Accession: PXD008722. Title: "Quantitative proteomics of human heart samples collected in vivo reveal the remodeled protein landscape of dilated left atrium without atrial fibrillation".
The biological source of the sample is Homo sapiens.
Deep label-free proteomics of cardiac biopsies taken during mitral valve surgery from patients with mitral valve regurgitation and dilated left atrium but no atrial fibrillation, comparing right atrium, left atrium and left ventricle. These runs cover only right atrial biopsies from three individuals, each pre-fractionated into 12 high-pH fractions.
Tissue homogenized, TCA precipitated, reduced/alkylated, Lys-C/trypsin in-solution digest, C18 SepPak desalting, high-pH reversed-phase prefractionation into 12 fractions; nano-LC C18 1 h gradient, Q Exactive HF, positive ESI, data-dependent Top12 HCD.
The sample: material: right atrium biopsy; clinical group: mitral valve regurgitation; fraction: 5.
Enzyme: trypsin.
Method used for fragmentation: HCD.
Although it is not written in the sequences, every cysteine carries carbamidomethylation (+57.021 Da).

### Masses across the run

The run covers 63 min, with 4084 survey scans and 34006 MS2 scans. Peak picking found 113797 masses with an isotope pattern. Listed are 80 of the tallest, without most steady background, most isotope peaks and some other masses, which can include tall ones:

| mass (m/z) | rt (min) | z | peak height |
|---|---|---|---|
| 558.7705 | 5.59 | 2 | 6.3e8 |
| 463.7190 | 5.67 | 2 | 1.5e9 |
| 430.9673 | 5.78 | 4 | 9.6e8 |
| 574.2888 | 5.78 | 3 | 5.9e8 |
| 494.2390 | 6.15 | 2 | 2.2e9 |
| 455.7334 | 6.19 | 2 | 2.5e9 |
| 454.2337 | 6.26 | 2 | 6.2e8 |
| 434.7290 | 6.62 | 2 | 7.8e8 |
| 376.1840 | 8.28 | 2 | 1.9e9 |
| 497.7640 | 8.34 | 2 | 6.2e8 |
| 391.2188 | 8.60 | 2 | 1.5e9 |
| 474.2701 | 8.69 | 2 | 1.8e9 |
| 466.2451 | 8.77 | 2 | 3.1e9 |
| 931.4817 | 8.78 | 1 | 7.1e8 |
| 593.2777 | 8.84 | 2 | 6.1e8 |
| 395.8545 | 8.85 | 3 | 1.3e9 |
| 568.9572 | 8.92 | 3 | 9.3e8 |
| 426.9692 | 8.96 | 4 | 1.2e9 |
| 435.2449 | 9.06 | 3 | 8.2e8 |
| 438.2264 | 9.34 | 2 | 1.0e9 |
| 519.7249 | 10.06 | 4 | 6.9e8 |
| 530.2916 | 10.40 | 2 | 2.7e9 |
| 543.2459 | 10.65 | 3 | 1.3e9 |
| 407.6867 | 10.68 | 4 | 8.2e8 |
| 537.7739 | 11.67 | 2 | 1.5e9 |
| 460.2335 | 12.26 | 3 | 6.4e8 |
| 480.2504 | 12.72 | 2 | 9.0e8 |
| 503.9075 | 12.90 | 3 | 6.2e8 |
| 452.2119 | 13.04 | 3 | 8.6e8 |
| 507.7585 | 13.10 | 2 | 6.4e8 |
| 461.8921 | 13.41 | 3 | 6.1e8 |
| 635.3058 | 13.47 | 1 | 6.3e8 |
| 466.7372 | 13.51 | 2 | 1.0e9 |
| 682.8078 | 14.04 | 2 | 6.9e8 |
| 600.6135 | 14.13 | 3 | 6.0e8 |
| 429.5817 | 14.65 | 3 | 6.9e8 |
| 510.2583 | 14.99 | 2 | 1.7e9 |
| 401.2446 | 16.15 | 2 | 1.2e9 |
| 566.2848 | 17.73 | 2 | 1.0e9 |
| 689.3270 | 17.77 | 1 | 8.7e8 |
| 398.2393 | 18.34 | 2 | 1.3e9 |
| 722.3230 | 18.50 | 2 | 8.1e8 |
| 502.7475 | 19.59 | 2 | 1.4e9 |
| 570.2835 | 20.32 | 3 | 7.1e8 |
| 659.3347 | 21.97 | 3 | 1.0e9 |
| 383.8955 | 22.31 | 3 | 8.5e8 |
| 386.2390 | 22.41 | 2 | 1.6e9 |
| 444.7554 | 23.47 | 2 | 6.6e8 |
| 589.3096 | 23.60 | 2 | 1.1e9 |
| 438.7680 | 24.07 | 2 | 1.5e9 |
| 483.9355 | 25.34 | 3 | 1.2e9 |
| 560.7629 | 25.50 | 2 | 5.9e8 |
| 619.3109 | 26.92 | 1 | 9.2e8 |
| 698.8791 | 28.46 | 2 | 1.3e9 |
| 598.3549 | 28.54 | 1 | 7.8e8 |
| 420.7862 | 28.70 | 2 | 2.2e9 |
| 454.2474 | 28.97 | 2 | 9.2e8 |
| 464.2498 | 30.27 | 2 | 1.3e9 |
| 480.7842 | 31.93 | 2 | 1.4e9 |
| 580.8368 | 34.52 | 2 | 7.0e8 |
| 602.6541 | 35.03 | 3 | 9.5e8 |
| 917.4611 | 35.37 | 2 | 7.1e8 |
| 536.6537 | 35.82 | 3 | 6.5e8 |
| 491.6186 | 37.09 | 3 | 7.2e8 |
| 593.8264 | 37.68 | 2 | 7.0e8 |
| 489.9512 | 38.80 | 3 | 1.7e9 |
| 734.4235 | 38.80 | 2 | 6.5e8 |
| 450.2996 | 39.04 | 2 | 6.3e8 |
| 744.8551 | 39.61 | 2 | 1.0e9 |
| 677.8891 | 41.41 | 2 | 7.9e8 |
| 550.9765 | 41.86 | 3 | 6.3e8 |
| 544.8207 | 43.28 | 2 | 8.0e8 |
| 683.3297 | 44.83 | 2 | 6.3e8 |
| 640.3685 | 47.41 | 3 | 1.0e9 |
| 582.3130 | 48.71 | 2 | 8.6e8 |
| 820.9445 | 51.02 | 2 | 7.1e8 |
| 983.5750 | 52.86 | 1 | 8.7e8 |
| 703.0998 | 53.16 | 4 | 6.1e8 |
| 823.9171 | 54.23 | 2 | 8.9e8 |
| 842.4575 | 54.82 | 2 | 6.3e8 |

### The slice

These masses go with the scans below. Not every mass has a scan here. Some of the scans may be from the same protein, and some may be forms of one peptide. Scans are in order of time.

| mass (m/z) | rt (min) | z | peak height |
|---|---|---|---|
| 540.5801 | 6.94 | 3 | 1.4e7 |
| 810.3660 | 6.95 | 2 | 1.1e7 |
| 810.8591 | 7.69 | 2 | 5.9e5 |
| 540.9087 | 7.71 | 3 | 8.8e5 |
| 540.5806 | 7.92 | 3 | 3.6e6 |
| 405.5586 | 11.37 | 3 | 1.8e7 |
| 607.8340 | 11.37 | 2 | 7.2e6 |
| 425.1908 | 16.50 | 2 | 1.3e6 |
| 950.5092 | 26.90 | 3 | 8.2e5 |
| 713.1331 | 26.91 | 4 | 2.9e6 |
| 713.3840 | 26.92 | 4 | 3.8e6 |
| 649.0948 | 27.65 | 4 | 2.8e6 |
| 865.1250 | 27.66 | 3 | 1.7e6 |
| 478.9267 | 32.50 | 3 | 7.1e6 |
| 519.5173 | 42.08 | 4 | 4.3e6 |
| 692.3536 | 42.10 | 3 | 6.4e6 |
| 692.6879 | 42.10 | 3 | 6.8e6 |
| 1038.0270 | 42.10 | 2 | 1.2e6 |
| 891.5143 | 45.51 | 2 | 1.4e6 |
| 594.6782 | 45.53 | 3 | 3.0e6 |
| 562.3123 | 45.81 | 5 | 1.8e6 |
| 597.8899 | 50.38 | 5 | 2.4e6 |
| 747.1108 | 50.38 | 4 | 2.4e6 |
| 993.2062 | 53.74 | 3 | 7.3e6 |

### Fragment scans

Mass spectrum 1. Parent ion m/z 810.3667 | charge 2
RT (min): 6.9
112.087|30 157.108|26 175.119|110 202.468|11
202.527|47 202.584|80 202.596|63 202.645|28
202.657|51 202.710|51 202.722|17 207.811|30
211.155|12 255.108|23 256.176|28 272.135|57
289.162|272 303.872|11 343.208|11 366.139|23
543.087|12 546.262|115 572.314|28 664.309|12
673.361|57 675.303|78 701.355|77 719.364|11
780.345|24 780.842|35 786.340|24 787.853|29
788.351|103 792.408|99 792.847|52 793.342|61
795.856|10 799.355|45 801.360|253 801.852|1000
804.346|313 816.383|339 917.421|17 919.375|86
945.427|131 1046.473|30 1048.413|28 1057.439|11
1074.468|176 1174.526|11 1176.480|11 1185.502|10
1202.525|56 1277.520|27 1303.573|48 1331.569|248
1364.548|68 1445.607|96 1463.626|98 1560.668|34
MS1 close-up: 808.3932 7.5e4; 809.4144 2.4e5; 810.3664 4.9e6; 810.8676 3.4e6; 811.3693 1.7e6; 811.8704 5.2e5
Marked peaks: 175.119 [y1+] | 289.162 [y2+] | 546.262 [y4+] | 675.303 [y5+] | 804.346 [y6+] | 919.375 [y7+] | 1048.413 [y8+] | 1176.480 [y9+] | 1277.520 [y10+] | 1364.548 [y11+] | 1463.626 [y12+] | 256.176 [b2+] | 343.208 [b3+] | 572.314 [b5+] | 701.355 [b6+] | 816.383 [b7+] | 945.427 [b8+] | 1074.468 [b9+] | 1202.525 [b10+] | 1331.569 [b11+] | 1445.607 [b12+] | 157.108 [y1-H2O+] | 272.135 [y2-NH3+] | 786.340 [y6-H2O+] | 799.355 [b7-NH3+] | 1057.439 [b9-NH3+] | 1185.502 [b10-NH3+] | 673.361 [a6+] | 1046.473 [a9+] | 1174.526 [a10+] | 1303.573 [a11+] | 801.360 [p-H2O++] | 801.852 [p-NH3++] | 112.087 [Imm-R-NH3]
Proposed sequence: RVSTQEDEEQENR (very high)
Protein: Myomesin-2 (MYOM2, P54296)

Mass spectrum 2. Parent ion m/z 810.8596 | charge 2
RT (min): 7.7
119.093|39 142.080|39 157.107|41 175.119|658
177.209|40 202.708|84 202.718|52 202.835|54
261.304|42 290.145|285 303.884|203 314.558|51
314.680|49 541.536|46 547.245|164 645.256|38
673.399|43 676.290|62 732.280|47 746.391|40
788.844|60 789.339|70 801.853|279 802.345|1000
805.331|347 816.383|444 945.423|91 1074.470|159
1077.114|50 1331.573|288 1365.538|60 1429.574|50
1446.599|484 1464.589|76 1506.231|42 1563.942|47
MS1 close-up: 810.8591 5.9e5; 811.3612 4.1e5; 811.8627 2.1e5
Compared with scan 1, the neutral mass is about 0.99 Da heavier. Shared peaks include scan 1's b7+, b8+, b9+, b11+ and y1+. Moved by the same mass: that scan's b12+ to 1446.599, y2+ to 290.145, y4+ to 547.245, y5+ to 676.290, y6+ to 805.331.
Marked peaks: 175.119 [y1+] | 290.145 [y2+] | 547.245 [y4+] | 676.290 [y5+] | 805.331 [y6+] | 1365.538 [y11+] | 1464.589 [y12+] | 816.383 [b7+] | 945.423 [b8+] | 1074.470 [b9+] | 1331.573 [b11+] | 1446.599 [b12+] | 157.107 [y1-H2O+] | 1429.574 [b12-NH3+] | 801.853 [p-H2O++] | 802.345 [p-NH3++]
Proposed sequence: RVSTQEDEEQEN[Deamidated]R (very high)
Protein: Myomesin-2 (MYOM2, P54296)

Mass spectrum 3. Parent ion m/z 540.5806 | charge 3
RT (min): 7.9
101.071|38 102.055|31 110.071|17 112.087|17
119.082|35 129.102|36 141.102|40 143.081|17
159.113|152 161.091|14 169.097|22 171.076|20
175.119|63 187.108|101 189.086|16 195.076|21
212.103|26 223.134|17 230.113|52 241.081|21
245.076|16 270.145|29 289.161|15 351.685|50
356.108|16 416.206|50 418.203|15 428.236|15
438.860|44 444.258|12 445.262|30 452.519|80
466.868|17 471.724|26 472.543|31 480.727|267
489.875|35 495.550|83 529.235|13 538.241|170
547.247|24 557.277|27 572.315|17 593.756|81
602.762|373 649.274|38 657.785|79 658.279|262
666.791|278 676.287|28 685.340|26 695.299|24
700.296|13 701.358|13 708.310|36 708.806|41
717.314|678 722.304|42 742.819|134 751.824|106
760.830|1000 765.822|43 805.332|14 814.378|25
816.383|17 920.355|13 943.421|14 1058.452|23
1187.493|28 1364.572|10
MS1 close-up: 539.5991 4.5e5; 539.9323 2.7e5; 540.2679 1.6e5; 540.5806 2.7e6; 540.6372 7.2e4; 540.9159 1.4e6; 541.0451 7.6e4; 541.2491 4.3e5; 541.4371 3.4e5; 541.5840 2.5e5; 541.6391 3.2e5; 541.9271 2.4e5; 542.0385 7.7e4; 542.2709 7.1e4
Marked peaks: -
Proposed sequence: unidentified

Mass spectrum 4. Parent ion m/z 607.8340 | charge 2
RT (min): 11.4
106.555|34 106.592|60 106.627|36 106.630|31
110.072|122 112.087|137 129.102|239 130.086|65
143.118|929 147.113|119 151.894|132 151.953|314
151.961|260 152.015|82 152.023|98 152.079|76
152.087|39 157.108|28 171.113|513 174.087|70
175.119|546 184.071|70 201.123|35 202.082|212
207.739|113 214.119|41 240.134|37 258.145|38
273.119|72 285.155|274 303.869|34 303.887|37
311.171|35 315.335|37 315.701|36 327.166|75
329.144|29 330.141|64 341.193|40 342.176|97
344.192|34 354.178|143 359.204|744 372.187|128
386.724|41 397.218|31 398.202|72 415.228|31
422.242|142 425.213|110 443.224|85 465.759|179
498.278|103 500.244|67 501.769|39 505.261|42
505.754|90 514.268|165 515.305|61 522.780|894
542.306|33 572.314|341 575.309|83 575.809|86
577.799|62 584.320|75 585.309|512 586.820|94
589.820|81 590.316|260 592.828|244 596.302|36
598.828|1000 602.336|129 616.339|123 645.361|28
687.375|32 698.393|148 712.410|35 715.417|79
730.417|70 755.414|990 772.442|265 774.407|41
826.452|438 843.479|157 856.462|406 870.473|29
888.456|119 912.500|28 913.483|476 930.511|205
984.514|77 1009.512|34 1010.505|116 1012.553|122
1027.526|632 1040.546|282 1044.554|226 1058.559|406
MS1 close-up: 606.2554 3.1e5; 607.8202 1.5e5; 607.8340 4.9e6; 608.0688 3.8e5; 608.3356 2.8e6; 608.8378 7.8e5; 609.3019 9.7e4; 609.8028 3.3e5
Marked peaks: 175.119 [y1+] | 359.204 [y3+] | 515.305 [y4+] | 602.336 [y5+] | 715.417 [y6+] | 772.442 [y7+] | 386.724 [y7++] | 843.479 [y8+] | 422.242 [y8++] | 930.511 [y9+] | 465.759 [y9++] | 1044.554 [y10+] | 522.780 [y10++] | 572.314 [y11++] | 171.113 [b2+] | 285.155 [b3+] | 372.187 [b4+] | 443.224 [b5+] | 500.244 [b6+] | 856.462 [b9+] | 1040.546 [b11+] | 157.108 [y1-H2O+] | 341.193 [y3-H2O+] | 342.176 [y3-NH3+] | 498.278 [y4-NH3+] | 584.320 [y5-H2O+] | 585.309 [y5-NH3+] | 698.393 [y6-NH3+] | 755.414 [y7-NH3+] | 826.452 [y8-NH3+] | 912.500 [y9-H2O+] | 913.483 [y9-NH3+] | 1027.526 [y10-NH3+] | 514.268 [y10-NH3++] | 354.178 [b4-H2O+] | 425.213 [b5-H2O+] | 596.302 [b7-NH3+] | 143.118 [a2+] | 344.192 [a4+] | 415.228 [a5+] | 1012.553 [a11+] | 598.828 [p-H2O++] | 174.087 [internal NS-CO] | 184.071 [internal NS-H2O] | 201.123 [internal IS] | 202.082 [internal NS] | 214.119 [internal VN] | 240.134 [internal GIS-H2O] | 258.145 [internal GIS] | 273.119 [internal NSA] | 330.141 [internal NSAG] | 112.087 [Imm-R-NH3]
Proposed sequence: AVNSAGISRPSR (very high)
Protein: Myomesin-2 (MYOM2, P54296)

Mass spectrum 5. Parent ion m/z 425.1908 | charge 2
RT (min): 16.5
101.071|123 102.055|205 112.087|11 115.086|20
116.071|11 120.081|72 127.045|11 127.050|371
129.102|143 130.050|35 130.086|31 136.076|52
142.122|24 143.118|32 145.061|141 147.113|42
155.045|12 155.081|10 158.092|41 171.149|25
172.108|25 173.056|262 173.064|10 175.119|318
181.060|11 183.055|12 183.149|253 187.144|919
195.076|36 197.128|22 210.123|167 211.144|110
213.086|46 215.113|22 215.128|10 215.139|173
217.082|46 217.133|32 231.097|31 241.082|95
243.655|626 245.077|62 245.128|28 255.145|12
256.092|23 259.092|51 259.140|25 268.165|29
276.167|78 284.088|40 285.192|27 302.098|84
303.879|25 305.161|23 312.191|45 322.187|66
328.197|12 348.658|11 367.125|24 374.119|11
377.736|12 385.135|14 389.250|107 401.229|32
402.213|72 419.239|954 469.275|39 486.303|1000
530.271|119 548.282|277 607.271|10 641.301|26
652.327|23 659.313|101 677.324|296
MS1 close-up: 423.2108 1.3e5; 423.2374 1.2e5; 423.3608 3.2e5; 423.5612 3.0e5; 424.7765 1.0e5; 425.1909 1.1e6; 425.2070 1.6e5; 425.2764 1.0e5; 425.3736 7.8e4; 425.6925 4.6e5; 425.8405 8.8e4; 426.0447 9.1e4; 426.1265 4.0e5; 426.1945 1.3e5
Marked peaks: 175.119 [y1+] | 322.187 [y2+] | 419.239 [y3+] | 548.282 [y4+] | 677.324 [y5+] | 173.056 [b2+] | 302.098 [b3+] | 158.092 [y1-NH3+] | 305.161 [y2-NH3+] | 401.229 [y3-H2O+] | 402.213 [y3-NH3+] | 530.271 [y4-H2O+] | 659.313 [y5-H2O+] | 155.045 [b2-H2O+] | 284.088 [b3-H2O+] | 145.061 [a2+] | 374.119 [internal DEE] | 102.055 [Imm-E] | 112.087 [Imm-R-NH3] | 120.081 [Imm-F]
Proposed sequence: GDEEPFR (very high)
Protein: Myomesin-2 (MYOM2, P54296)

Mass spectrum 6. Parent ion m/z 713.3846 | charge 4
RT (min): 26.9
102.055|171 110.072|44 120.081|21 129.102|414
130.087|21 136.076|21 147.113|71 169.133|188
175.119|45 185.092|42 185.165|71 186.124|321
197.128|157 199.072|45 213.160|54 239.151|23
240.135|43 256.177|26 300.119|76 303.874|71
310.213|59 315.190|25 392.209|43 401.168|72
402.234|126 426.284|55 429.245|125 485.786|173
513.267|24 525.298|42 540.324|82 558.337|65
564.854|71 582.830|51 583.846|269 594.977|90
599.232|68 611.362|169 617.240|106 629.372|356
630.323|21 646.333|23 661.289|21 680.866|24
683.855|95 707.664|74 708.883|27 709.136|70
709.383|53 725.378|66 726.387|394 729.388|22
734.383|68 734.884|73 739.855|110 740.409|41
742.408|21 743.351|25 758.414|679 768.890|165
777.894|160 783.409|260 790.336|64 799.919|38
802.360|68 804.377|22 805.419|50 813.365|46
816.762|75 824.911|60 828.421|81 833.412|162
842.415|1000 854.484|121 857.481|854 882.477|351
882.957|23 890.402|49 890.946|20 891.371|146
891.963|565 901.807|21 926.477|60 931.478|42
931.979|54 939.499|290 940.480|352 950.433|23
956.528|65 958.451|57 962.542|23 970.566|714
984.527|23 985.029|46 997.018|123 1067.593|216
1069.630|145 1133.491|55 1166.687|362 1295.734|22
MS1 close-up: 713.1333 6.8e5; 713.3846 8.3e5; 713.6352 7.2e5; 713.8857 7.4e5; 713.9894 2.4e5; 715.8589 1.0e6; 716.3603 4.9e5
Marked peaks: 147.113 [y1+] | 402.234 [y4+] | 558.337 [y5+] | 629.372 [y6+] | 315.190 [y6++] | 758.414 [y7+] | 857.481 [y8+] | 429.245 [y8++] | 970.566 [y9+] | 485.786 [y9++] | 1069.630 [y10+] | 1166.687 [y11+] | 583.846 [y11++] | 1295.734 [y12+] | 742.408 [y14++] | 799.919 [y15++] | 891.963 [y17++] | 594.977 [y17+++] | 984.527 [y19++] | 256.177 [b2+] | 426.284 [b4+] | 540.324 [b5+] | 611.362 [b6+] | 726.387 [b7+] | 783.409 [b8+] | 392.209 [b8++] | 882.477 [b9+] | 939.499 [b10+] | 1067.593 [b11+] | 582.830 [b12++] | 683.855 [b14++] | 734.383 [b15++] | 777.894 [b16++] | 842.415 [b17++] | 890.946 [b18++] | 940.480 [b19++] | 997.018 [b20++] | 816.762 [b24+++] | 901.807 [b27+++] | 129.102 [y1-H2O+] | 130.087 [y1-NH3+] | 740.409 [y7-H2O+] | 882.957 [y17-H2O++] | 239.151 [b2-NH3+] | 120.081 [b2-NH3++] | 525.298 [b11-H2O++] | 725.378 [b15-H2O++] | 768.890 [b16-H2O++] | 833.412 [b17-H2O++] | 931.478 [b19-H2O++] | 854.484 [a9+] | 708.883 [p-NH3++++] | 169.133 [internal PV-CO] | 185.092 [internal PS] | 185.165 [internal VL-CO] | 186.124 [internal GK] | 197.128 [internal PV] | 213.160 [internal VL] | 300.119 [internal PSD] | 310.213 [internal PVL] | 401.168 [internal PSDT] | 617.240 [internal PSDTSE] | 102.055 [Imm-E] | 709.136 [p-NH3++++ M+1] | 709.383 [p-NH3++++ M+2] | 734.884 [b15++ M+1] | 931.979 [b19-H2O++ M+1] | 985.029 [y19++ M+1]
Proposed sequence: VRAVNAN[Deamidated]GVGKPSDTSEPVLVEARPGTK isolated at M+1 (high)
Protein: Myomesin-2 (MYOM2, P54296)

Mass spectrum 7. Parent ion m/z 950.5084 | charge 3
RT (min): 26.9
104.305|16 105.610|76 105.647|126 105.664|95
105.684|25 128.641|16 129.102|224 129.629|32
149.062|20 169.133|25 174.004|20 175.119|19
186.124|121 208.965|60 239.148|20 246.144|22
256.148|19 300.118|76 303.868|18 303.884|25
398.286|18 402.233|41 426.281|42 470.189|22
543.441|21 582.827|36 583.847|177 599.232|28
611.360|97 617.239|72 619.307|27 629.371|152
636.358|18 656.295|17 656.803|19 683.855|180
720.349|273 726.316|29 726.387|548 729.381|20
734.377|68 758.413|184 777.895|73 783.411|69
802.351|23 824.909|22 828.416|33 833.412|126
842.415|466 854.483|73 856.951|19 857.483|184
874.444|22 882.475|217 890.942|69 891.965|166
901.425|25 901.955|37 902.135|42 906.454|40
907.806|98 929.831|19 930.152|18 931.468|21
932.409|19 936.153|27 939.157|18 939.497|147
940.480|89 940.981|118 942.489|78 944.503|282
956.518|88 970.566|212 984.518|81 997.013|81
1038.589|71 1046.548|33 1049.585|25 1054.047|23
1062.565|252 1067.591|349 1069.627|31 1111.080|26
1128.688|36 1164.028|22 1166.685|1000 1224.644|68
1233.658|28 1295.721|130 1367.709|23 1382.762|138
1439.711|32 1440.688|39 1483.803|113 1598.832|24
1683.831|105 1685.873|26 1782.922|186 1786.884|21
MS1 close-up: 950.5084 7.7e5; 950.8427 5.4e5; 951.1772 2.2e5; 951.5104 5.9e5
Marked peaks: 402.233 [y4+] | 629.371 [y6+] | 758.413 [y7+] | 857.483 [y8+] | 970.566 [y9+] | 1069.627 [y10+] | 1166.685 [y11+] | 583.847 [y11++] | 1295.721 [y12+] | 1382.762 [y13+] | 1483.803 [y14+] | 1598.832 [y15+] | 1685.873 [y16+] | 1782.922 [y17+] | 891.965 [y17++] | 984.518 [y19++] | 1062.565 [y21++] | 426.281 [b4+] | 611.360 [b6+] | 726.387 [b7+] | 783.411 [b8+] | 882.475 [b9+] | 939.497 [b10+] | 1067.591 [b11+] | 582.827 [b12++] | 683.855 [b14++] | 734.377 [b15++] | 777.895 [b16++] | 1683.831 [b17+] | 842.415 [b17++] | 890.942 [b18++] | 940.480 [b19++] | 997.013 [b20++] | 1046.548 [b21++] | 1111.080 [b22++] | 1224.644 [b24++] | 129.102 [y1-H2O+] | 1054.047 [y21-NH3++] | 239.148 [b2-NH3+] | 1049.585 [b11-H2O+] | 1233.658 [b13-H2O+] | 833.412 [b17-H2O++] | 931.468 [b19-H2O++] | 398.286 [a4+] | 854.483 [a9+] | 944.503 [p-H2O+++] | 186.124 [internal GK] | 300.118 [internal PSD] | 617.239 [internal PSDTSE] | 940.981 [b19++ M+1]
Proposed sequence: VRAVNAN[Deamidated]GVGKPSDTSEPVLVEARPGTK (very high)
Protein: Myomesin-2 (MYOM2, P54296)

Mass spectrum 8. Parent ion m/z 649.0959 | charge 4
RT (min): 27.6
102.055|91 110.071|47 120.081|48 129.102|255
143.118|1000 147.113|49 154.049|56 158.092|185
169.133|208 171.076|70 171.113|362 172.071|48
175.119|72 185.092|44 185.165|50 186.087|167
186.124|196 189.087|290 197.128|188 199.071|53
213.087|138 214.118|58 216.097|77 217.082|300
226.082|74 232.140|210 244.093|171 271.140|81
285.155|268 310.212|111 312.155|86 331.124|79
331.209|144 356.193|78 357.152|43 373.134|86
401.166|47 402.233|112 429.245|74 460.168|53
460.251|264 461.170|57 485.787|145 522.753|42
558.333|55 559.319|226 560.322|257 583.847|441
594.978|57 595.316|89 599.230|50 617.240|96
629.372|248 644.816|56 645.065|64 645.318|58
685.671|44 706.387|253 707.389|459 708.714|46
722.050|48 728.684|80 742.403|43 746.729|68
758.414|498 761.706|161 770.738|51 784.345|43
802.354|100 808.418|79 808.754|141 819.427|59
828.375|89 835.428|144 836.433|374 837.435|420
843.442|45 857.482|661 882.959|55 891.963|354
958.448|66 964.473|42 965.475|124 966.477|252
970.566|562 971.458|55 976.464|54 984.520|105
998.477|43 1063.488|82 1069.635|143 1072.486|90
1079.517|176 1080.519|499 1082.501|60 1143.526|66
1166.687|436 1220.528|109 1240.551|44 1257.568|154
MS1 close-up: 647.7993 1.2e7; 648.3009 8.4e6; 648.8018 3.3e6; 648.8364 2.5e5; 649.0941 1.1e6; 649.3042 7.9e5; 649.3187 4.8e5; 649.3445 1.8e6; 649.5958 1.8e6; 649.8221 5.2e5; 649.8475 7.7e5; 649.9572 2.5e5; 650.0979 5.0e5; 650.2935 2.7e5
Compared with scan 7, the neutral mass is about 256.15 Da lighter. Shared peaks include that scan's y7+, y8+, y9+, y10+, y11+, y11++, y17++ and y19++.
Marked peaks: 147.113 [y1+] | 402.233 [y4+] | 558.333 [y5+] | 629.372 [y6+] | 758.414 [y7+] | 857.482 [y8+] | 429.245 [y8++] | 970.566 [y9+] | 485.787 [y9++] | 1069.635 [y10+] | 1166.687 [y11+] | 583.847 [y11++] | 742.403 [y14++] | 843.442 [y16++] | 891.963 [y17++] | 594.978 [y17+++] | 984.520 [y19++] | 708.714 [y21+++] | 746.729 [y22+++] | 808.418 [y24+++] | 171.113 [b2+] | 285.155 [b3+] | 356.193 [b4+] | 129.102 [y1-H2O+] | 882.959 [y17-H2O++] | 143.118 [a2+] | 214.118 [internal GVG] | 271.140 [internal NGV] | 310.212 [internal PVL] | 357.152 [internal NANG] | 401.166 [internal PSDT] | 617.240 [internal PSDTSE] | 102.055 [Imm-E] | 595.316 [y17+++ M+1] | 808.754 [y24+++ M+1]
Proposed sequence: AVNANGVGKPSDTSEPVLVEARPGTK (very high)
Protein: Myomesin-2 (MYOM2, P54296)
Likely also present: SENEEFVEVGR/2 at m/z 647.80, with 175.119 [y1+] | 217.082 [b2+] | 232.140 [y2+] | 331.124 [b3+] | 331.209 [y3+] | 460.168 [b4+] | 460.251 [y4+] | 559.319 [y5+] | 706.387 [y6+] | 835.428 [y7+] | 964.473 [y8+]

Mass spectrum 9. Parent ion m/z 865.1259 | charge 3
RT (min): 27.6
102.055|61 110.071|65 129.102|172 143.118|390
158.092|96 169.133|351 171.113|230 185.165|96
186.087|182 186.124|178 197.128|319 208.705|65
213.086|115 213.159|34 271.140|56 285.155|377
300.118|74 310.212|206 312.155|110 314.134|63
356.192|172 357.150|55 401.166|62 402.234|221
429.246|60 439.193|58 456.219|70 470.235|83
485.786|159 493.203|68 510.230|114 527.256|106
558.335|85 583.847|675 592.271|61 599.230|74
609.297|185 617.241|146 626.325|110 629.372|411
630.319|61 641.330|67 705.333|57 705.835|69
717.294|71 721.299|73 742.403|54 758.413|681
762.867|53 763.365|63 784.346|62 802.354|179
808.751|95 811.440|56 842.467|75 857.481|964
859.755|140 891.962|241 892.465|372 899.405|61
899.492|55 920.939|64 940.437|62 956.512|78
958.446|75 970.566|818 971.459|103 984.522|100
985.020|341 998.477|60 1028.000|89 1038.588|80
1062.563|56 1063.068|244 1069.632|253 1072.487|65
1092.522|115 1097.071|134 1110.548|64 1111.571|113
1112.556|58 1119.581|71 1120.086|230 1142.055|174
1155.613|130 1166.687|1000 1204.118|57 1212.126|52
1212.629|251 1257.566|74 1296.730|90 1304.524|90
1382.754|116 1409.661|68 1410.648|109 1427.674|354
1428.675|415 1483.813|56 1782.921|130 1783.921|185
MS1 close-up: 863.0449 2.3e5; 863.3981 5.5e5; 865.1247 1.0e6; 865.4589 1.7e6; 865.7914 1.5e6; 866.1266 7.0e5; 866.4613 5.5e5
The same neutral mass as scan 8, in a different charge state and at about the same time. Shared peaks include that scan's y9+, y9++, y10+, y11+, y11++, y14++, y17++ and y19++.
Marked peaks: 402.234 [y4+] | 558.335 [y5+] | 629.372 [y6+] | 758.413 [y7+] | 857.481 [y8+] | 429.246 [y8++] | 970.566 [y9+] | 485.786 [y9++] | 1069.632 [y10+] | 1166.687 [y11+] | 583.847 [y11++] | 1382.754 [y13+] | 1483.813 [y14+] | 742.403 [y14++] | 1782.921 [y17+] | 891.962 [y17++] | 984.522 [y19++] | 1062.563 [y21++] | 1119.581 [y22++] | 1212.126 [y24++] | 171.113 [b2+] | 285.155 [b3+] | 356.192 [b4+] | 470.235 [b5+] | 527.256 [b6+] | 626.325 [b7+] | 811.440 [b9+] | 1110.548 [b12+] | 1427.674 [b15+] | 762.867 [b16++] | 129.102 [y1-H2O+] | 510.230 [b6-NH3+] | 609.297 [b7-NH3+] | 1409.661 [b15-H2O+] | 1410.648 [b15-NH3+] | 705.333 [b15-H2O++] | 143.118 [a2+] | 158.092 [internal NA-CO] | 169.133 [internal PV-CO] | 185.165 [internal VL-CO] | 186.087 [internal NA] | 186.124 [internal GK] | 197.128 [internal PV] | 213.159 [internal VL] | 271.140 [internal NGV] | 300.118 [internal PSD] | 310.212 [internal PVL] | 314.134 [internal SEP] | 357.150 [internal NANG] | 401.166 [internal PSDT] | 617.241 [internal PSDTSE] | 102.055 [Imm-E] | 705.835 [b15-H2O++ M+1] | 763.365 [b16++ M+1] | 892.465 [y17++ M+1] | 1428.675 [b15+ M+1] | 1783.921 [y17+ M+1]
Proposed sequence: AVNANGVGKPSDTSEPVLVEARPGTK (very high)
Protein: Myomesin-2 (MYOM2, P54296)

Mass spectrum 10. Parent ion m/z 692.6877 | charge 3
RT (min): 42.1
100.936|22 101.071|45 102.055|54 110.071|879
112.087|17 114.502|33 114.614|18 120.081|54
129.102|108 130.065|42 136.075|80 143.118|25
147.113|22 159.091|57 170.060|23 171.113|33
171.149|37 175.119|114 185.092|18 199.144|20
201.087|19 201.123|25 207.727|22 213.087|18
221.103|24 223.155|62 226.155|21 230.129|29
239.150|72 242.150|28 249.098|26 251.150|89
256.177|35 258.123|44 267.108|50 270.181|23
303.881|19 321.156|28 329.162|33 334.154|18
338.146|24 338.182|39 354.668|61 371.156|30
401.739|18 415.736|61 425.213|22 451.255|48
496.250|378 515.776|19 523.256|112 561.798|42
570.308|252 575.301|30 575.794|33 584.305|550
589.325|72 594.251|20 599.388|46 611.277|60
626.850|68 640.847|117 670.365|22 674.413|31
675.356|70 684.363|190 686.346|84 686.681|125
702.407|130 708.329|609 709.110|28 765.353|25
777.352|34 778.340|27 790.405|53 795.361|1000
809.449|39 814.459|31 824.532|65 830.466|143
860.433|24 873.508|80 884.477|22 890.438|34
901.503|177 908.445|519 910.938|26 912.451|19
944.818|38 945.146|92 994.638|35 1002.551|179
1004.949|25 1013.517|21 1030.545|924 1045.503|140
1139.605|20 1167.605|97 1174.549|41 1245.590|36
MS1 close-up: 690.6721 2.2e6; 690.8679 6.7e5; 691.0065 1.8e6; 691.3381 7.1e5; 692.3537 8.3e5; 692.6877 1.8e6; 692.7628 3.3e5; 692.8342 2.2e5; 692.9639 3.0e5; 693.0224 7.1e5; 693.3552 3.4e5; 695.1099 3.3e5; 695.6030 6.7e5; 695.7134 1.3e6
Marked peaks: 175.119 [y1+] | 338.182 [y2+] | 425.213 [y3+] | 496.250 [y4+] | 611.277 [y5+] | 708.329 [y6+] | 354.668 [y6++] | 795.361 [y7+] | 908.445 [y8+] | 1045.503 [y9+] | 523.256 [y9++] | 1174.549 [y10+] | 1245.590 [y11+] | 256.177 [b2+] | 589.325 [b4+] | 702.407 [b5+] | 830.466 [b6+] | 415.736 [b6++] | 901.503 [b7+] | 451.255 [b7++] | 1030.545 [b8+] | 515.776 [b8++] | 1167.605 [b9+] | 584.305 [b9++] | 640.847 [b10++] | 684.363 [b11++] | 790.405 [b13++] | 321.156 [y2-NH3+] | 594.251 [y5-NH3+] | 777.352 [y7-H2O+] | 778.340 [y7-NH3+] | 890.438 [y8-H2O+] | 239.150 [b2-NH3+] | 120.081 [b2-NH3++] | 884.477 [b7-NH3+] | 1013.517 [b8-NH3+] | 575.301 [b9-H2O++] | 575.794 [b9-NH3++] | 675.356 [b11-H2O++] | 860.433 [b15-H2O++] | 674.413 [a5+] | 873.508 [a7+] | 1002.551 [a8+] | 1139.605 [a9+] | 686.346 [p-H2O+++] | 686.681 [p-NH3+++] | 185.092 [internal SP] | 201.087 [internal AE] | 201.123 [internal LS] | 213.087 [internal PD] | 223.155 [internal HL-CO] | 242.150 [internal LQ] | 249.098 [internal EH-H2O] | 251.150 [internal HL] | 267.108 [internal EH] | 334.154 [internal FW] | 338.146 [internal AEH] | 371.156 [internal SPDA] | 101.071 [Imm-Q] | 102.055 [Imm-E] | 110.071 [Imm-H] | 112.087 [Imm-R-NH3] | 136.075 [Imm-Y] | 159.091 [Imm-W]
Proposed sequence: VRFWLQAEHLSPDASYR isolated at M+1 (very high)
Protein: Myomesin-2 (MYOM2, P54296)

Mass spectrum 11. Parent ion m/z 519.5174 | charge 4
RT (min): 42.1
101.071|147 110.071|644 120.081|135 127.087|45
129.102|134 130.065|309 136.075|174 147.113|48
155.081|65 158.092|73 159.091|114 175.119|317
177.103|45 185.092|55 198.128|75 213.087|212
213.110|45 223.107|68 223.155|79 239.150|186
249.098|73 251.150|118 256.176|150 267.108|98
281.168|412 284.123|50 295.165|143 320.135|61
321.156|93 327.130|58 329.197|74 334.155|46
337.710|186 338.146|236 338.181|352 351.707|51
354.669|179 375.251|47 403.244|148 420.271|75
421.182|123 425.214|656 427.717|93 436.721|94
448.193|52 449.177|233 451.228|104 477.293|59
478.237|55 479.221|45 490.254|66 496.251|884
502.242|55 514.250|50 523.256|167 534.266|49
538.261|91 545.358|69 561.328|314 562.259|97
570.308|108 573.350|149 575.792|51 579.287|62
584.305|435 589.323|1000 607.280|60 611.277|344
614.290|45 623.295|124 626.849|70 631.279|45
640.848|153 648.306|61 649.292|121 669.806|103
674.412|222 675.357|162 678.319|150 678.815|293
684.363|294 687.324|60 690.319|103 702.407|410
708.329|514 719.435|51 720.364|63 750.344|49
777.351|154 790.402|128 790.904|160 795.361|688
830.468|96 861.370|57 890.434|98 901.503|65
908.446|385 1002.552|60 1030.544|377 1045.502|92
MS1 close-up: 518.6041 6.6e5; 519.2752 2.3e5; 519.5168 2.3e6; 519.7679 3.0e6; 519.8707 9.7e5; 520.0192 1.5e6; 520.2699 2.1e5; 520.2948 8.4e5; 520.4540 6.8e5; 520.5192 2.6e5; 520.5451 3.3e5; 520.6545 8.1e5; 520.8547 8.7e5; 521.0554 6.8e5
Marked peaks: 175.119 [y1+] | 338.181 [y2+] | 425.214 [y3+] | 213.110 [y3++] | 496.251 [y4+] | 611.277 [y5+] | 708.329 [y6+] | 354.669 [y6++] | 795.361 [y7+] | 908.446 [y8+] | 1045.502 [y9+] | 523.256 [y9++] | 623.295 [y11++] | 687.324 [y12++] | 256.176 [b2+] | 403.244 [b3+] | 589.323 [b4+] | 295.165 [b4++] | 702.407 [b5+] | 351.707 [b5++] | 830.468 [b6+] | 901.503 [b7+] | 1030.544 [b8+] | 584.305 [b9++] | 640.848 [b10++] | 684.363 [b11++] | 790.402 [b13++] | 158.092 [y1-NH3+] | 321.156 [y2-NH3+] | 478.237 [y4-H2O+] | 479.221 [y4-NH3+] | 690.319 [y6-H2O+] | 777.351 [y7-H2O+] | 890.434 [y8-H2O+] | 514.250 [y9-H2O++] | 614.290 [y11-H2O++] | 678.319 [y12-H2O++] | 678.815 [y12-NH3++] | 239.150 [b2-NH3+] | 120.081 [b2-NH3++] | 575.792 [b9-NH3++] | 675.357 [b11-H2O++] | 375.251 [a3+] | 561.328 [a4+] | 674.412 [a5+] | 1002.552 [a8+] | 185.092 [internal SP] | 213.087 [internal PD] | 223.155 [internal HL-CO] | 249.098 [internal EH-H2O] | 251.150 [internal HL] | 267.108 [internal EH] | 284.123 [internal PDA] | 320.135 [internal AEH-H2O] | 334.155 [internal FW] | 338.146 [internal AEH] | 451.228 [internal AEHL] | 490.254 [internal RFW] | 101.071 [Imm-Q] | 110.071 [Imm-H] | 136.075 [Imm-Y] | 159.091 [Imm-W] | 790.904 [b13++ M+1]
Proposed sequence: VRFWLQAEHLSPDASYR (very high)
Protein: Myomesin-2 (MYOM2, P54296)

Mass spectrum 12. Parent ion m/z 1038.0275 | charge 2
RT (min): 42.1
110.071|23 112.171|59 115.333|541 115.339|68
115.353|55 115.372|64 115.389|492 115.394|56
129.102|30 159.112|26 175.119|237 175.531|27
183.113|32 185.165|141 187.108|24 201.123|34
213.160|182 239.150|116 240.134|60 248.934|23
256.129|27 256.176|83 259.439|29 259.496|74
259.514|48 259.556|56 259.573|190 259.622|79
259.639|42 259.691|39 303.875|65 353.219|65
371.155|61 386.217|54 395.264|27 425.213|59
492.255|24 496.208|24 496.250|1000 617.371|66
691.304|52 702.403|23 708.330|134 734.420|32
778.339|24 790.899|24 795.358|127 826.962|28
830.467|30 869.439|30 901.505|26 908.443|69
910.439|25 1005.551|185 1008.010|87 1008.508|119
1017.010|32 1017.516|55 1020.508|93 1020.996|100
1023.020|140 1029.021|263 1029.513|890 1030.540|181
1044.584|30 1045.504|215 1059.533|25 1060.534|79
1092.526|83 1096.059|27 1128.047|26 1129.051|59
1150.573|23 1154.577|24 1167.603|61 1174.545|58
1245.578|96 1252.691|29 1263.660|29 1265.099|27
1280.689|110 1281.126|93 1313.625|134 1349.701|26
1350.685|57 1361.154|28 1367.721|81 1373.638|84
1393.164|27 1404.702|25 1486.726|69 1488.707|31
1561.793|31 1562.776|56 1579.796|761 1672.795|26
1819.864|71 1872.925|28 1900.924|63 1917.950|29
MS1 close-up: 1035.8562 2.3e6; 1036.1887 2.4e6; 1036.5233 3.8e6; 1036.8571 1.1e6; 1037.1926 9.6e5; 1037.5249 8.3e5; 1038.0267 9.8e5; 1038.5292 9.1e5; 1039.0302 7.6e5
Same neutral mass as scan 11, at another charge and at about the same time. Recurring here: that scan's b8+, y1+, y3+, y4+, y6+, y7+, y8+ and y9+.
Marked peaks: 175.119 [y1+] | 425.213 [y3+] | 496.250 [y4+] | 708.330 [y6+] | 795.358 [y7+] | 908.443 [y8+] | 1045.504 [y9+] | 1174.545 [y10+] | 1245.578 [y11+] | 1373.638 [y12+] | 1486.726 [y13+] | 1672.795 [y14+] | 1819.864 [y15+] | 910.439 [y15++] | 256.176 [b2+] | 702.403 [b5+] | 830.467 [b6+] | 901.505 [b7+] | 1030.540 [b8+] | 1167.603 [b9+] | 1280.689 [b10+] | 1367.721 [b11+] | 1579.796 [b13+] | 869.439 [b15++] | 1900.924 [b16+] | 691.304 [y6-NH3+] | 778.339 [y7-NH3+] | 239.150 [b2-NH3+] | 386.217 [b3-NH3+] | 1150.573 [b9-NH3+] | 1263.660 [b10-NH3+] | 1349.701 [b11-H2O+] | 1350.685 [b11-NH3+] | 1561.793 [b13-H2O+] | 1562.776 [b13-NH3+] | 1252.691 [a10+] | 1872.925 [a16+] | 1029.021 [p-H2O++] | 1029.513 [p-NH3++] | 183.113 [internal LS-H2O] | 201.123 [internal LS] | 371.155 [internal SPDA] | 110.071 [Imm-H]
Proposed sequence: VRFWLQAEHLSPDASYR (very high)
Protein: Myomesin-2 (MYOM2, P54296)

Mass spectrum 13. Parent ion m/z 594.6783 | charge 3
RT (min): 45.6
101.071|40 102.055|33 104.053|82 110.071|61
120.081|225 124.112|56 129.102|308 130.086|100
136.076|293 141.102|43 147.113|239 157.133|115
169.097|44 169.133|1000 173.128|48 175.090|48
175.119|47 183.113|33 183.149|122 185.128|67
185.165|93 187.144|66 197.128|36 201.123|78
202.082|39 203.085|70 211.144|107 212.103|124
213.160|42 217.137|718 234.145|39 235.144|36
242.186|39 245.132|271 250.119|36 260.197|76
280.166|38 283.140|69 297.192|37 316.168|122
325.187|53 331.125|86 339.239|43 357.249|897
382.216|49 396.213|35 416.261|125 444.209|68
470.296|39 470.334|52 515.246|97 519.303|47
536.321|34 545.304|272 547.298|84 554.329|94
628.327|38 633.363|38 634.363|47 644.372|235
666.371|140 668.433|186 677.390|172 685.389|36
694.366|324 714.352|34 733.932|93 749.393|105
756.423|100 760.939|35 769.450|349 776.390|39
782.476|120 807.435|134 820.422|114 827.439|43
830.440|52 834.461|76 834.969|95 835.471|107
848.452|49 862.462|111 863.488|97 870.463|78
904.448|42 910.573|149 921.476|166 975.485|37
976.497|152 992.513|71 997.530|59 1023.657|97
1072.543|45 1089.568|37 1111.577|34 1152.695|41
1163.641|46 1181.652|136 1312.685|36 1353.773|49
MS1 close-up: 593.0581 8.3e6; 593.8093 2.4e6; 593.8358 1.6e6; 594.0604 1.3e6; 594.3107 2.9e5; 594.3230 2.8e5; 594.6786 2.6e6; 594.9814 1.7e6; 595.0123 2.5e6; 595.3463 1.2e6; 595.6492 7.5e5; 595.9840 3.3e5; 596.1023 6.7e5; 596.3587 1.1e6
Marked peaks: 147.113 [y1+] | 260.197 [y2+] | 357.249 [y3+] | 470.334 [y4+] | 668.433 [y6+] | 782.476 [y7+] | 910.573 [y8+] | 1023.657 [y9+] | 1152.695 [y10+] | 1353.773 [y12+] | 677.390 [y12++] | 733.932 [y13++] | 769.450 [y14++] | 834.969 [y15++] | 245.132 [b2+] | 316.168 [b3+] | 1312.685 [b12+] | 129.102 [y1-H2O+] | 130.086 [y1-NH3+] | 242.186 [y2-H2O+] | 339.239 [y3-H2O+] | 760.939 [y14-NH3++] | 217.137 [a2+] | 331.125 [internal SNE] | 444.209 [internal LSNE] | 102.055 [Imm-E] | 104.053 [Imm-M] | 835.471 [y15++ M+1]
Proposed sequence: LMALSNEIKNPTIPLK (very high)
Protein: Myomesin-2 (MYOM2, P54296)

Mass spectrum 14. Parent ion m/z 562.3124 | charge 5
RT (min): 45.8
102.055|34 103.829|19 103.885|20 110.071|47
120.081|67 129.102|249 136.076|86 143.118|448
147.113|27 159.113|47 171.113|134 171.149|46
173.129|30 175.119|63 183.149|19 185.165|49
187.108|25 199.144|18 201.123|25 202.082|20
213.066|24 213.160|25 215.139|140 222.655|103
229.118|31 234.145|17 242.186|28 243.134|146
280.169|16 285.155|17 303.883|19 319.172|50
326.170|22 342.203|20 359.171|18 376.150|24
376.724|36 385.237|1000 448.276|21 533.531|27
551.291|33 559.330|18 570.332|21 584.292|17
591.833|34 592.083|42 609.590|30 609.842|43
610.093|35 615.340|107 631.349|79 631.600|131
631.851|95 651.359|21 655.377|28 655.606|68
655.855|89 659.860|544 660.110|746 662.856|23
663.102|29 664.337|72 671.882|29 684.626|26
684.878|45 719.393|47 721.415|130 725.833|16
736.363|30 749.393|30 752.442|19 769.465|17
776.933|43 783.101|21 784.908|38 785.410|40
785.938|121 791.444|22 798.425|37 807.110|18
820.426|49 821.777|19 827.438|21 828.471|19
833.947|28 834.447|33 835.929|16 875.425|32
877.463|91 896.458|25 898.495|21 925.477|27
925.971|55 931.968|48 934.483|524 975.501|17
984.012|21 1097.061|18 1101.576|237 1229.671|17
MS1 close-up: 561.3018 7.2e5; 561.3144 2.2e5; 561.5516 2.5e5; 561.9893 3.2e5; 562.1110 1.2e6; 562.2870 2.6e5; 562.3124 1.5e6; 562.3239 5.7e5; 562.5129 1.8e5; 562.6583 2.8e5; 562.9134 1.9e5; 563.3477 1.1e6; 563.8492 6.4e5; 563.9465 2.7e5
Marked peaks: 175.119 [y1+] | 222.655 [y3++] | 559.330 [y4+] | 280.169 [y4++] | 769.465 [y6+] | 385.237 [y6++] | 570.332 [y10++] | 655.377 [y12++] | 171.113 [b2+] | 285.155 [b3+] | 749.393 [b15++] | 784.908 [b16++] | 834.447 [b17++] | 752.442 [y6-NH3+] | 376.724 [y6-NH3++] | 143.118 [a2+] | 326.170 [internal LDP] | 342.203 [internal LDL] | 785.410 [b16++ M+1]
Proposed sequence: AVNSAGISRPSRVSDAVAALDPLDLRR isolated at M+1 (high)
Protein: Myomesin-2 (MYOM2, P54296)

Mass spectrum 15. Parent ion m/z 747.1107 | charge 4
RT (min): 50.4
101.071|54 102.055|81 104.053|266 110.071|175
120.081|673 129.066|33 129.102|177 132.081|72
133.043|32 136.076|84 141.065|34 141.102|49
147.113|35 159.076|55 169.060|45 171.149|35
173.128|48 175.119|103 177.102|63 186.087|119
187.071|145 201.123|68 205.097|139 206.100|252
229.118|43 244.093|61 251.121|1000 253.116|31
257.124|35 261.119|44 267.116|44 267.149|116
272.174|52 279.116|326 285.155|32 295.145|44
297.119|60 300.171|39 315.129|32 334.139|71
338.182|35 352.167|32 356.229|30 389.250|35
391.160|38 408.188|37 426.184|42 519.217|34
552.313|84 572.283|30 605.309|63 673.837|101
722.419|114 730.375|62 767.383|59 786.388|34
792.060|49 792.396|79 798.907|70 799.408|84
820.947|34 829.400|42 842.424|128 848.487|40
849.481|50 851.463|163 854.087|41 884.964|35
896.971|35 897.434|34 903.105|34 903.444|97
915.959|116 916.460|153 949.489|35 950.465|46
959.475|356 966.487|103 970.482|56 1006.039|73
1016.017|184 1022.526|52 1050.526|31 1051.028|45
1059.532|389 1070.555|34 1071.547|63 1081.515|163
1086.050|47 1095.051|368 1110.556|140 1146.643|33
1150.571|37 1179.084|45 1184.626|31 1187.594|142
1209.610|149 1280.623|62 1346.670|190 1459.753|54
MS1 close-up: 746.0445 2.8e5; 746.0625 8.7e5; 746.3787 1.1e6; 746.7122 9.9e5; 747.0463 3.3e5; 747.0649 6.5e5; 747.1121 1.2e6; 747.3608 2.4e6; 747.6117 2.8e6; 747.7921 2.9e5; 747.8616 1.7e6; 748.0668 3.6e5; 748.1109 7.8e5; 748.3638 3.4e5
Marked peaks: 175.119 [y1+] | 389.250 [y3+] | 552.313 [y4+] | 722.419 [y6+] | 851.463 [y7+] | 966.487 [y8+] | 1081.515 [y9+] | 1209.610 [y10+] | 605.309 [y10++] | 1346.670 [y11+] | 673.837 [y11++] | 1459.753 [y12+] | 730.375 [y12++] | 798.907 [y13++] | 842.424 [y14++] | 915.959 [y15++] | 959.475 [y16++] | 1016.017 [y17++] | 1059.532 [y18++] | 1095.051 [y19++] | 1187.594 [y21++] | 792.060 [y21+++] | 1280.623 [y23++] | 854.087 [y23+++] | 903.105 [y24+++] | 279.116 [b2+] | 426.184 [b3+] | 950.465 [y16-H2O++] | 1050.526 [y18-H2O++] | 1051.028 [y18-NH3++] | 1086.050 [y19-H2O++] | 1150.571 [y20-NH3++] | 1179.084 [y21-NH3++] | 251.121 [a2+] | 141.065 [internal AS-H2O] | 159.076 [internal AS] | 169.060 [internal GE-H2O] | 173.128 [internal SL-CO] | 177.102 [internal FG-CO] | 186.087 [internal GQ] | 187.071 [internal GE] | 201.123 [internal SL] | 205.097 [internal FG] | 244.093 [internal GEG] | 257.124 [internal GQA] | 267.149 [internal FF-CO] | 295.145 [internal FF] | 297.119 [internal EGQ-H2O] | 315.129 [internal EGQ] | 334.139 [internal FGE] | 338.182 [internal SHL] | 352.167 [internal FFG] | 391.160 [internal FGEG] | 101.071 [Imm-Q] | 102.055 [Imm-E] | 104.053 [Imm-M] | 110.071 [Imm-H] | 120.081 [Imm-F] | 136.076 [Imm-Y] | 792.396 [y21+++ M+1] | 799.408 [y13++ M+1] | 903.444 [y24+++ M+1] | 916.460 [y15++ M+1]
Proposed sequence: MFFGEGQASLSFSHLHKDDEGLYTLR (very high)
Protein: Myomesin-2 (MYOM2, P54296)

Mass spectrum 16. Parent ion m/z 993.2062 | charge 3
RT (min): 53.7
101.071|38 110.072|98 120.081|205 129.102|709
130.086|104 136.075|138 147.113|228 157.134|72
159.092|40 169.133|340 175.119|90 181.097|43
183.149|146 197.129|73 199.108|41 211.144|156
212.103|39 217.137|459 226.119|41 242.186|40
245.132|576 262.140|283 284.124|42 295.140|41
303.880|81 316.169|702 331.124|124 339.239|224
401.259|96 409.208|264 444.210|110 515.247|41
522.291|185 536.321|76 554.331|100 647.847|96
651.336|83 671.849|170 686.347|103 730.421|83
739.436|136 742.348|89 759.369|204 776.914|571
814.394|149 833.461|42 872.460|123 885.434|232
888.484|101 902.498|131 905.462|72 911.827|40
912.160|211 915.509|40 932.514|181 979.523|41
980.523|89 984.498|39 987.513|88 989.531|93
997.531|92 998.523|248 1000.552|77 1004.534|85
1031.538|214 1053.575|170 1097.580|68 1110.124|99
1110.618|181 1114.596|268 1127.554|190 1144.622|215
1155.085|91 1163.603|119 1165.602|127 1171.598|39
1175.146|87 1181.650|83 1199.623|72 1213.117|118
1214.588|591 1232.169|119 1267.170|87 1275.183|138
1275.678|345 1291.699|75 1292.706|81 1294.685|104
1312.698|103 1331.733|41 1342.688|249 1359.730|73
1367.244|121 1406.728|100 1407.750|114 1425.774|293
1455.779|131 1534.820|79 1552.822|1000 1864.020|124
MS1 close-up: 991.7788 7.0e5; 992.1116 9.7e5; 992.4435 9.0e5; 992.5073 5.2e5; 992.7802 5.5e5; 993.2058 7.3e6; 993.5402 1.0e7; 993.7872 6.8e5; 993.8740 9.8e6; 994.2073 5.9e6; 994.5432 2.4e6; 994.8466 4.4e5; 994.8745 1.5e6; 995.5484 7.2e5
Compared with scan 13, this peptide measures about 1195.58 Da heavier. Shared peaks include scan 13's b2+, b3+, b12+ and y1+. Shifted by that mass, divided by the ion's charge: that scan's y2+ to 1455.779 (y12+ here), y3+ to 1552.822 (y13+ here), y6+ to 1864.020 (y16+ here), y12++ to 1275.183 (y22++ here), y13++ to 1331.733 (y23++ here).
Marked peaks: 147.113 [y1+] | 262.140 [y2+] | 409.208 [y3+] | 522.291 [y4+] | 651.336 [y5+] | 814.394 [y6+] | 885.434 [y7+] | 998.523 [y8+] | 1127.554 [y9+] | 1214.588 [y10+] | 1342.688 [y11+] | 671.849 [y11++] | 1455.779 [y12+] | 1552.822 [y13+] | 776.914 [y13++] | 833.461 [y14++] | 1864.020 [y16+] | 932.514 [y16++] | 989.531 [y17++] | 1053.575 [y18++] | 1110.124 [y19++] | 1275.183 [y22++] | 1331.733 [y23++] | 1367.244 [y24++] | 911.827 [y24+++] | 245.132 [b2+] | 316.169 [b3+] | 759.369 [b7+] | 872.460 [b8+] | 1000.552 [b9+] | 1114.596 [b10+] | 1312.698 [b12+] | 1425.774 [b13+] | 129.102 [y1-H2O+] | 130.086 [y1-NH3+] | 980.523 [y8-H2O+] | 1534.820 [y13-H2O+] | 742.348 [b7-NH3+] | 1097.580 [b10-NH3+] | 1294.685 [b12-H2O+] | 647.847 [b12-H2O++] | 1407.750 [b13-H2O+] | 217.137 [a2+] | 987.513 [p-NH3+++] | 181.097 [internal PT-H2O] | 183.149 [internal IP-CO] | 199.108 [internal PT] | 211.144 [internal IP] | 212.103 [internal NP] | 242.186 [internal IK] | 331.124 [internal SNE] | 339.239 [internal PLK] | 444.210 [internal LSNE] | 120.081 [Imm-F] | 136.075 [Imm-Y] | 1110.618 [y19++ M+1] | 1275.678 [y22++ M+1]
Proposed sequence: LMALSNEIKNPTIPLKSELAYEIFDK (very high)
Protein: Myomesin-2 (MYOM2, P54296)

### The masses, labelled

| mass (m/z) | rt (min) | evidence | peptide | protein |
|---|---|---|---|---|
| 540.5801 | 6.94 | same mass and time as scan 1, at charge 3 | RVSTQEDEEQENR | MYOM2 |
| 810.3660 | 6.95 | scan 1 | RVSTQEDEEQENR | MYOM2 |
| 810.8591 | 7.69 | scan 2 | RVSTQEDEEQEN[Deamidated]R | MYOM2 |
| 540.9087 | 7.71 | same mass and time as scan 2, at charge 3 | RVSTQEDEEQEN[Deamidated]R | MYOM2 |
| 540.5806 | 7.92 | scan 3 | unassigned | - |
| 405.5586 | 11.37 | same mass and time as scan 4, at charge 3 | AVNSAGISRPSR | MYOM2 |
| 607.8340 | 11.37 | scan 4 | AVNSAGISRPSR | MYOM2 |
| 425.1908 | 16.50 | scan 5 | GDEEPFR | MYOM2 |
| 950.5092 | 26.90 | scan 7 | VRAVNAN[Deamidated]GVGKPSDTSEPVLVEARPGTK | MYOM2 |
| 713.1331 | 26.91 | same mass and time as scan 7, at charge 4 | VRAVNAN[Deamidated]GVGKPSDTSEPVLVEARPGTK | MYOM2 |
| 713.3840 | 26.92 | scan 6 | VRAVNAN[Deamidated]GVGKPSDTSEPVLVEARPGTK isolated at M+1 | MYOM2 |
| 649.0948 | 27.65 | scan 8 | AVNANGVGKPSDTSEPVLVEARPGTK | MYOM2 |
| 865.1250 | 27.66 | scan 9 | AVNANGVGKPSDTSEPVLVEARPGTK | MYOM2 |
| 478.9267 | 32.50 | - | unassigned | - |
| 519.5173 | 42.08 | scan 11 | VRFWLQAEHLSPDASYR | MYOM2 |
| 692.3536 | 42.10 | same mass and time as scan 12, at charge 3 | VRFWLQAEHLSPDASYR | MYOM2 |
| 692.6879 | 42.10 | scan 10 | VRFWLQAEHLSPDASYR isolated at M+1 | MYOM2 |
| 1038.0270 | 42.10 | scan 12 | VRFWLQAEHLSPDASYR | MYOM2 |
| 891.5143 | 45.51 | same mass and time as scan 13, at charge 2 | LMALSNEIKNPTIPLK | MYOM2 |
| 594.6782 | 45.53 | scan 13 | LMALSNEIKNPTIPLK | MYOM2 |
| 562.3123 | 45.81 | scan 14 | AVNSAGISRPSRVSDAVAALDPLDLRR isolated at M+1 | MYOM2 |
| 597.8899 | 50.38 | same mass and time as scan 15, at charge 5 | MFFGEGQASLSFSHLHKDDEGLYTLR | MYOM2 |
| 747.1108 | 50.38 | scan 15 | MFFGEGQASLSFSHLHKDDEGLYTLR | MYOM2 |
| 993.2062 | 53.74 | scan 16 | LMALSNEIKNPTIPLKSELAYEIFDK | MYOM2 |

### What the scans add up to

- Scans 1, 2, 4, 5, 6, 7, 8, 9, 10, 11, 12, 13, 14, 15 and 16: 10 peptides of Myomesin-2 (MYOM2, P54296). These scans cover residues 74-86, 251-257, 331-356, 459-485, 887-914, 1004-1029 and 1032-1048 of its 1465 residues.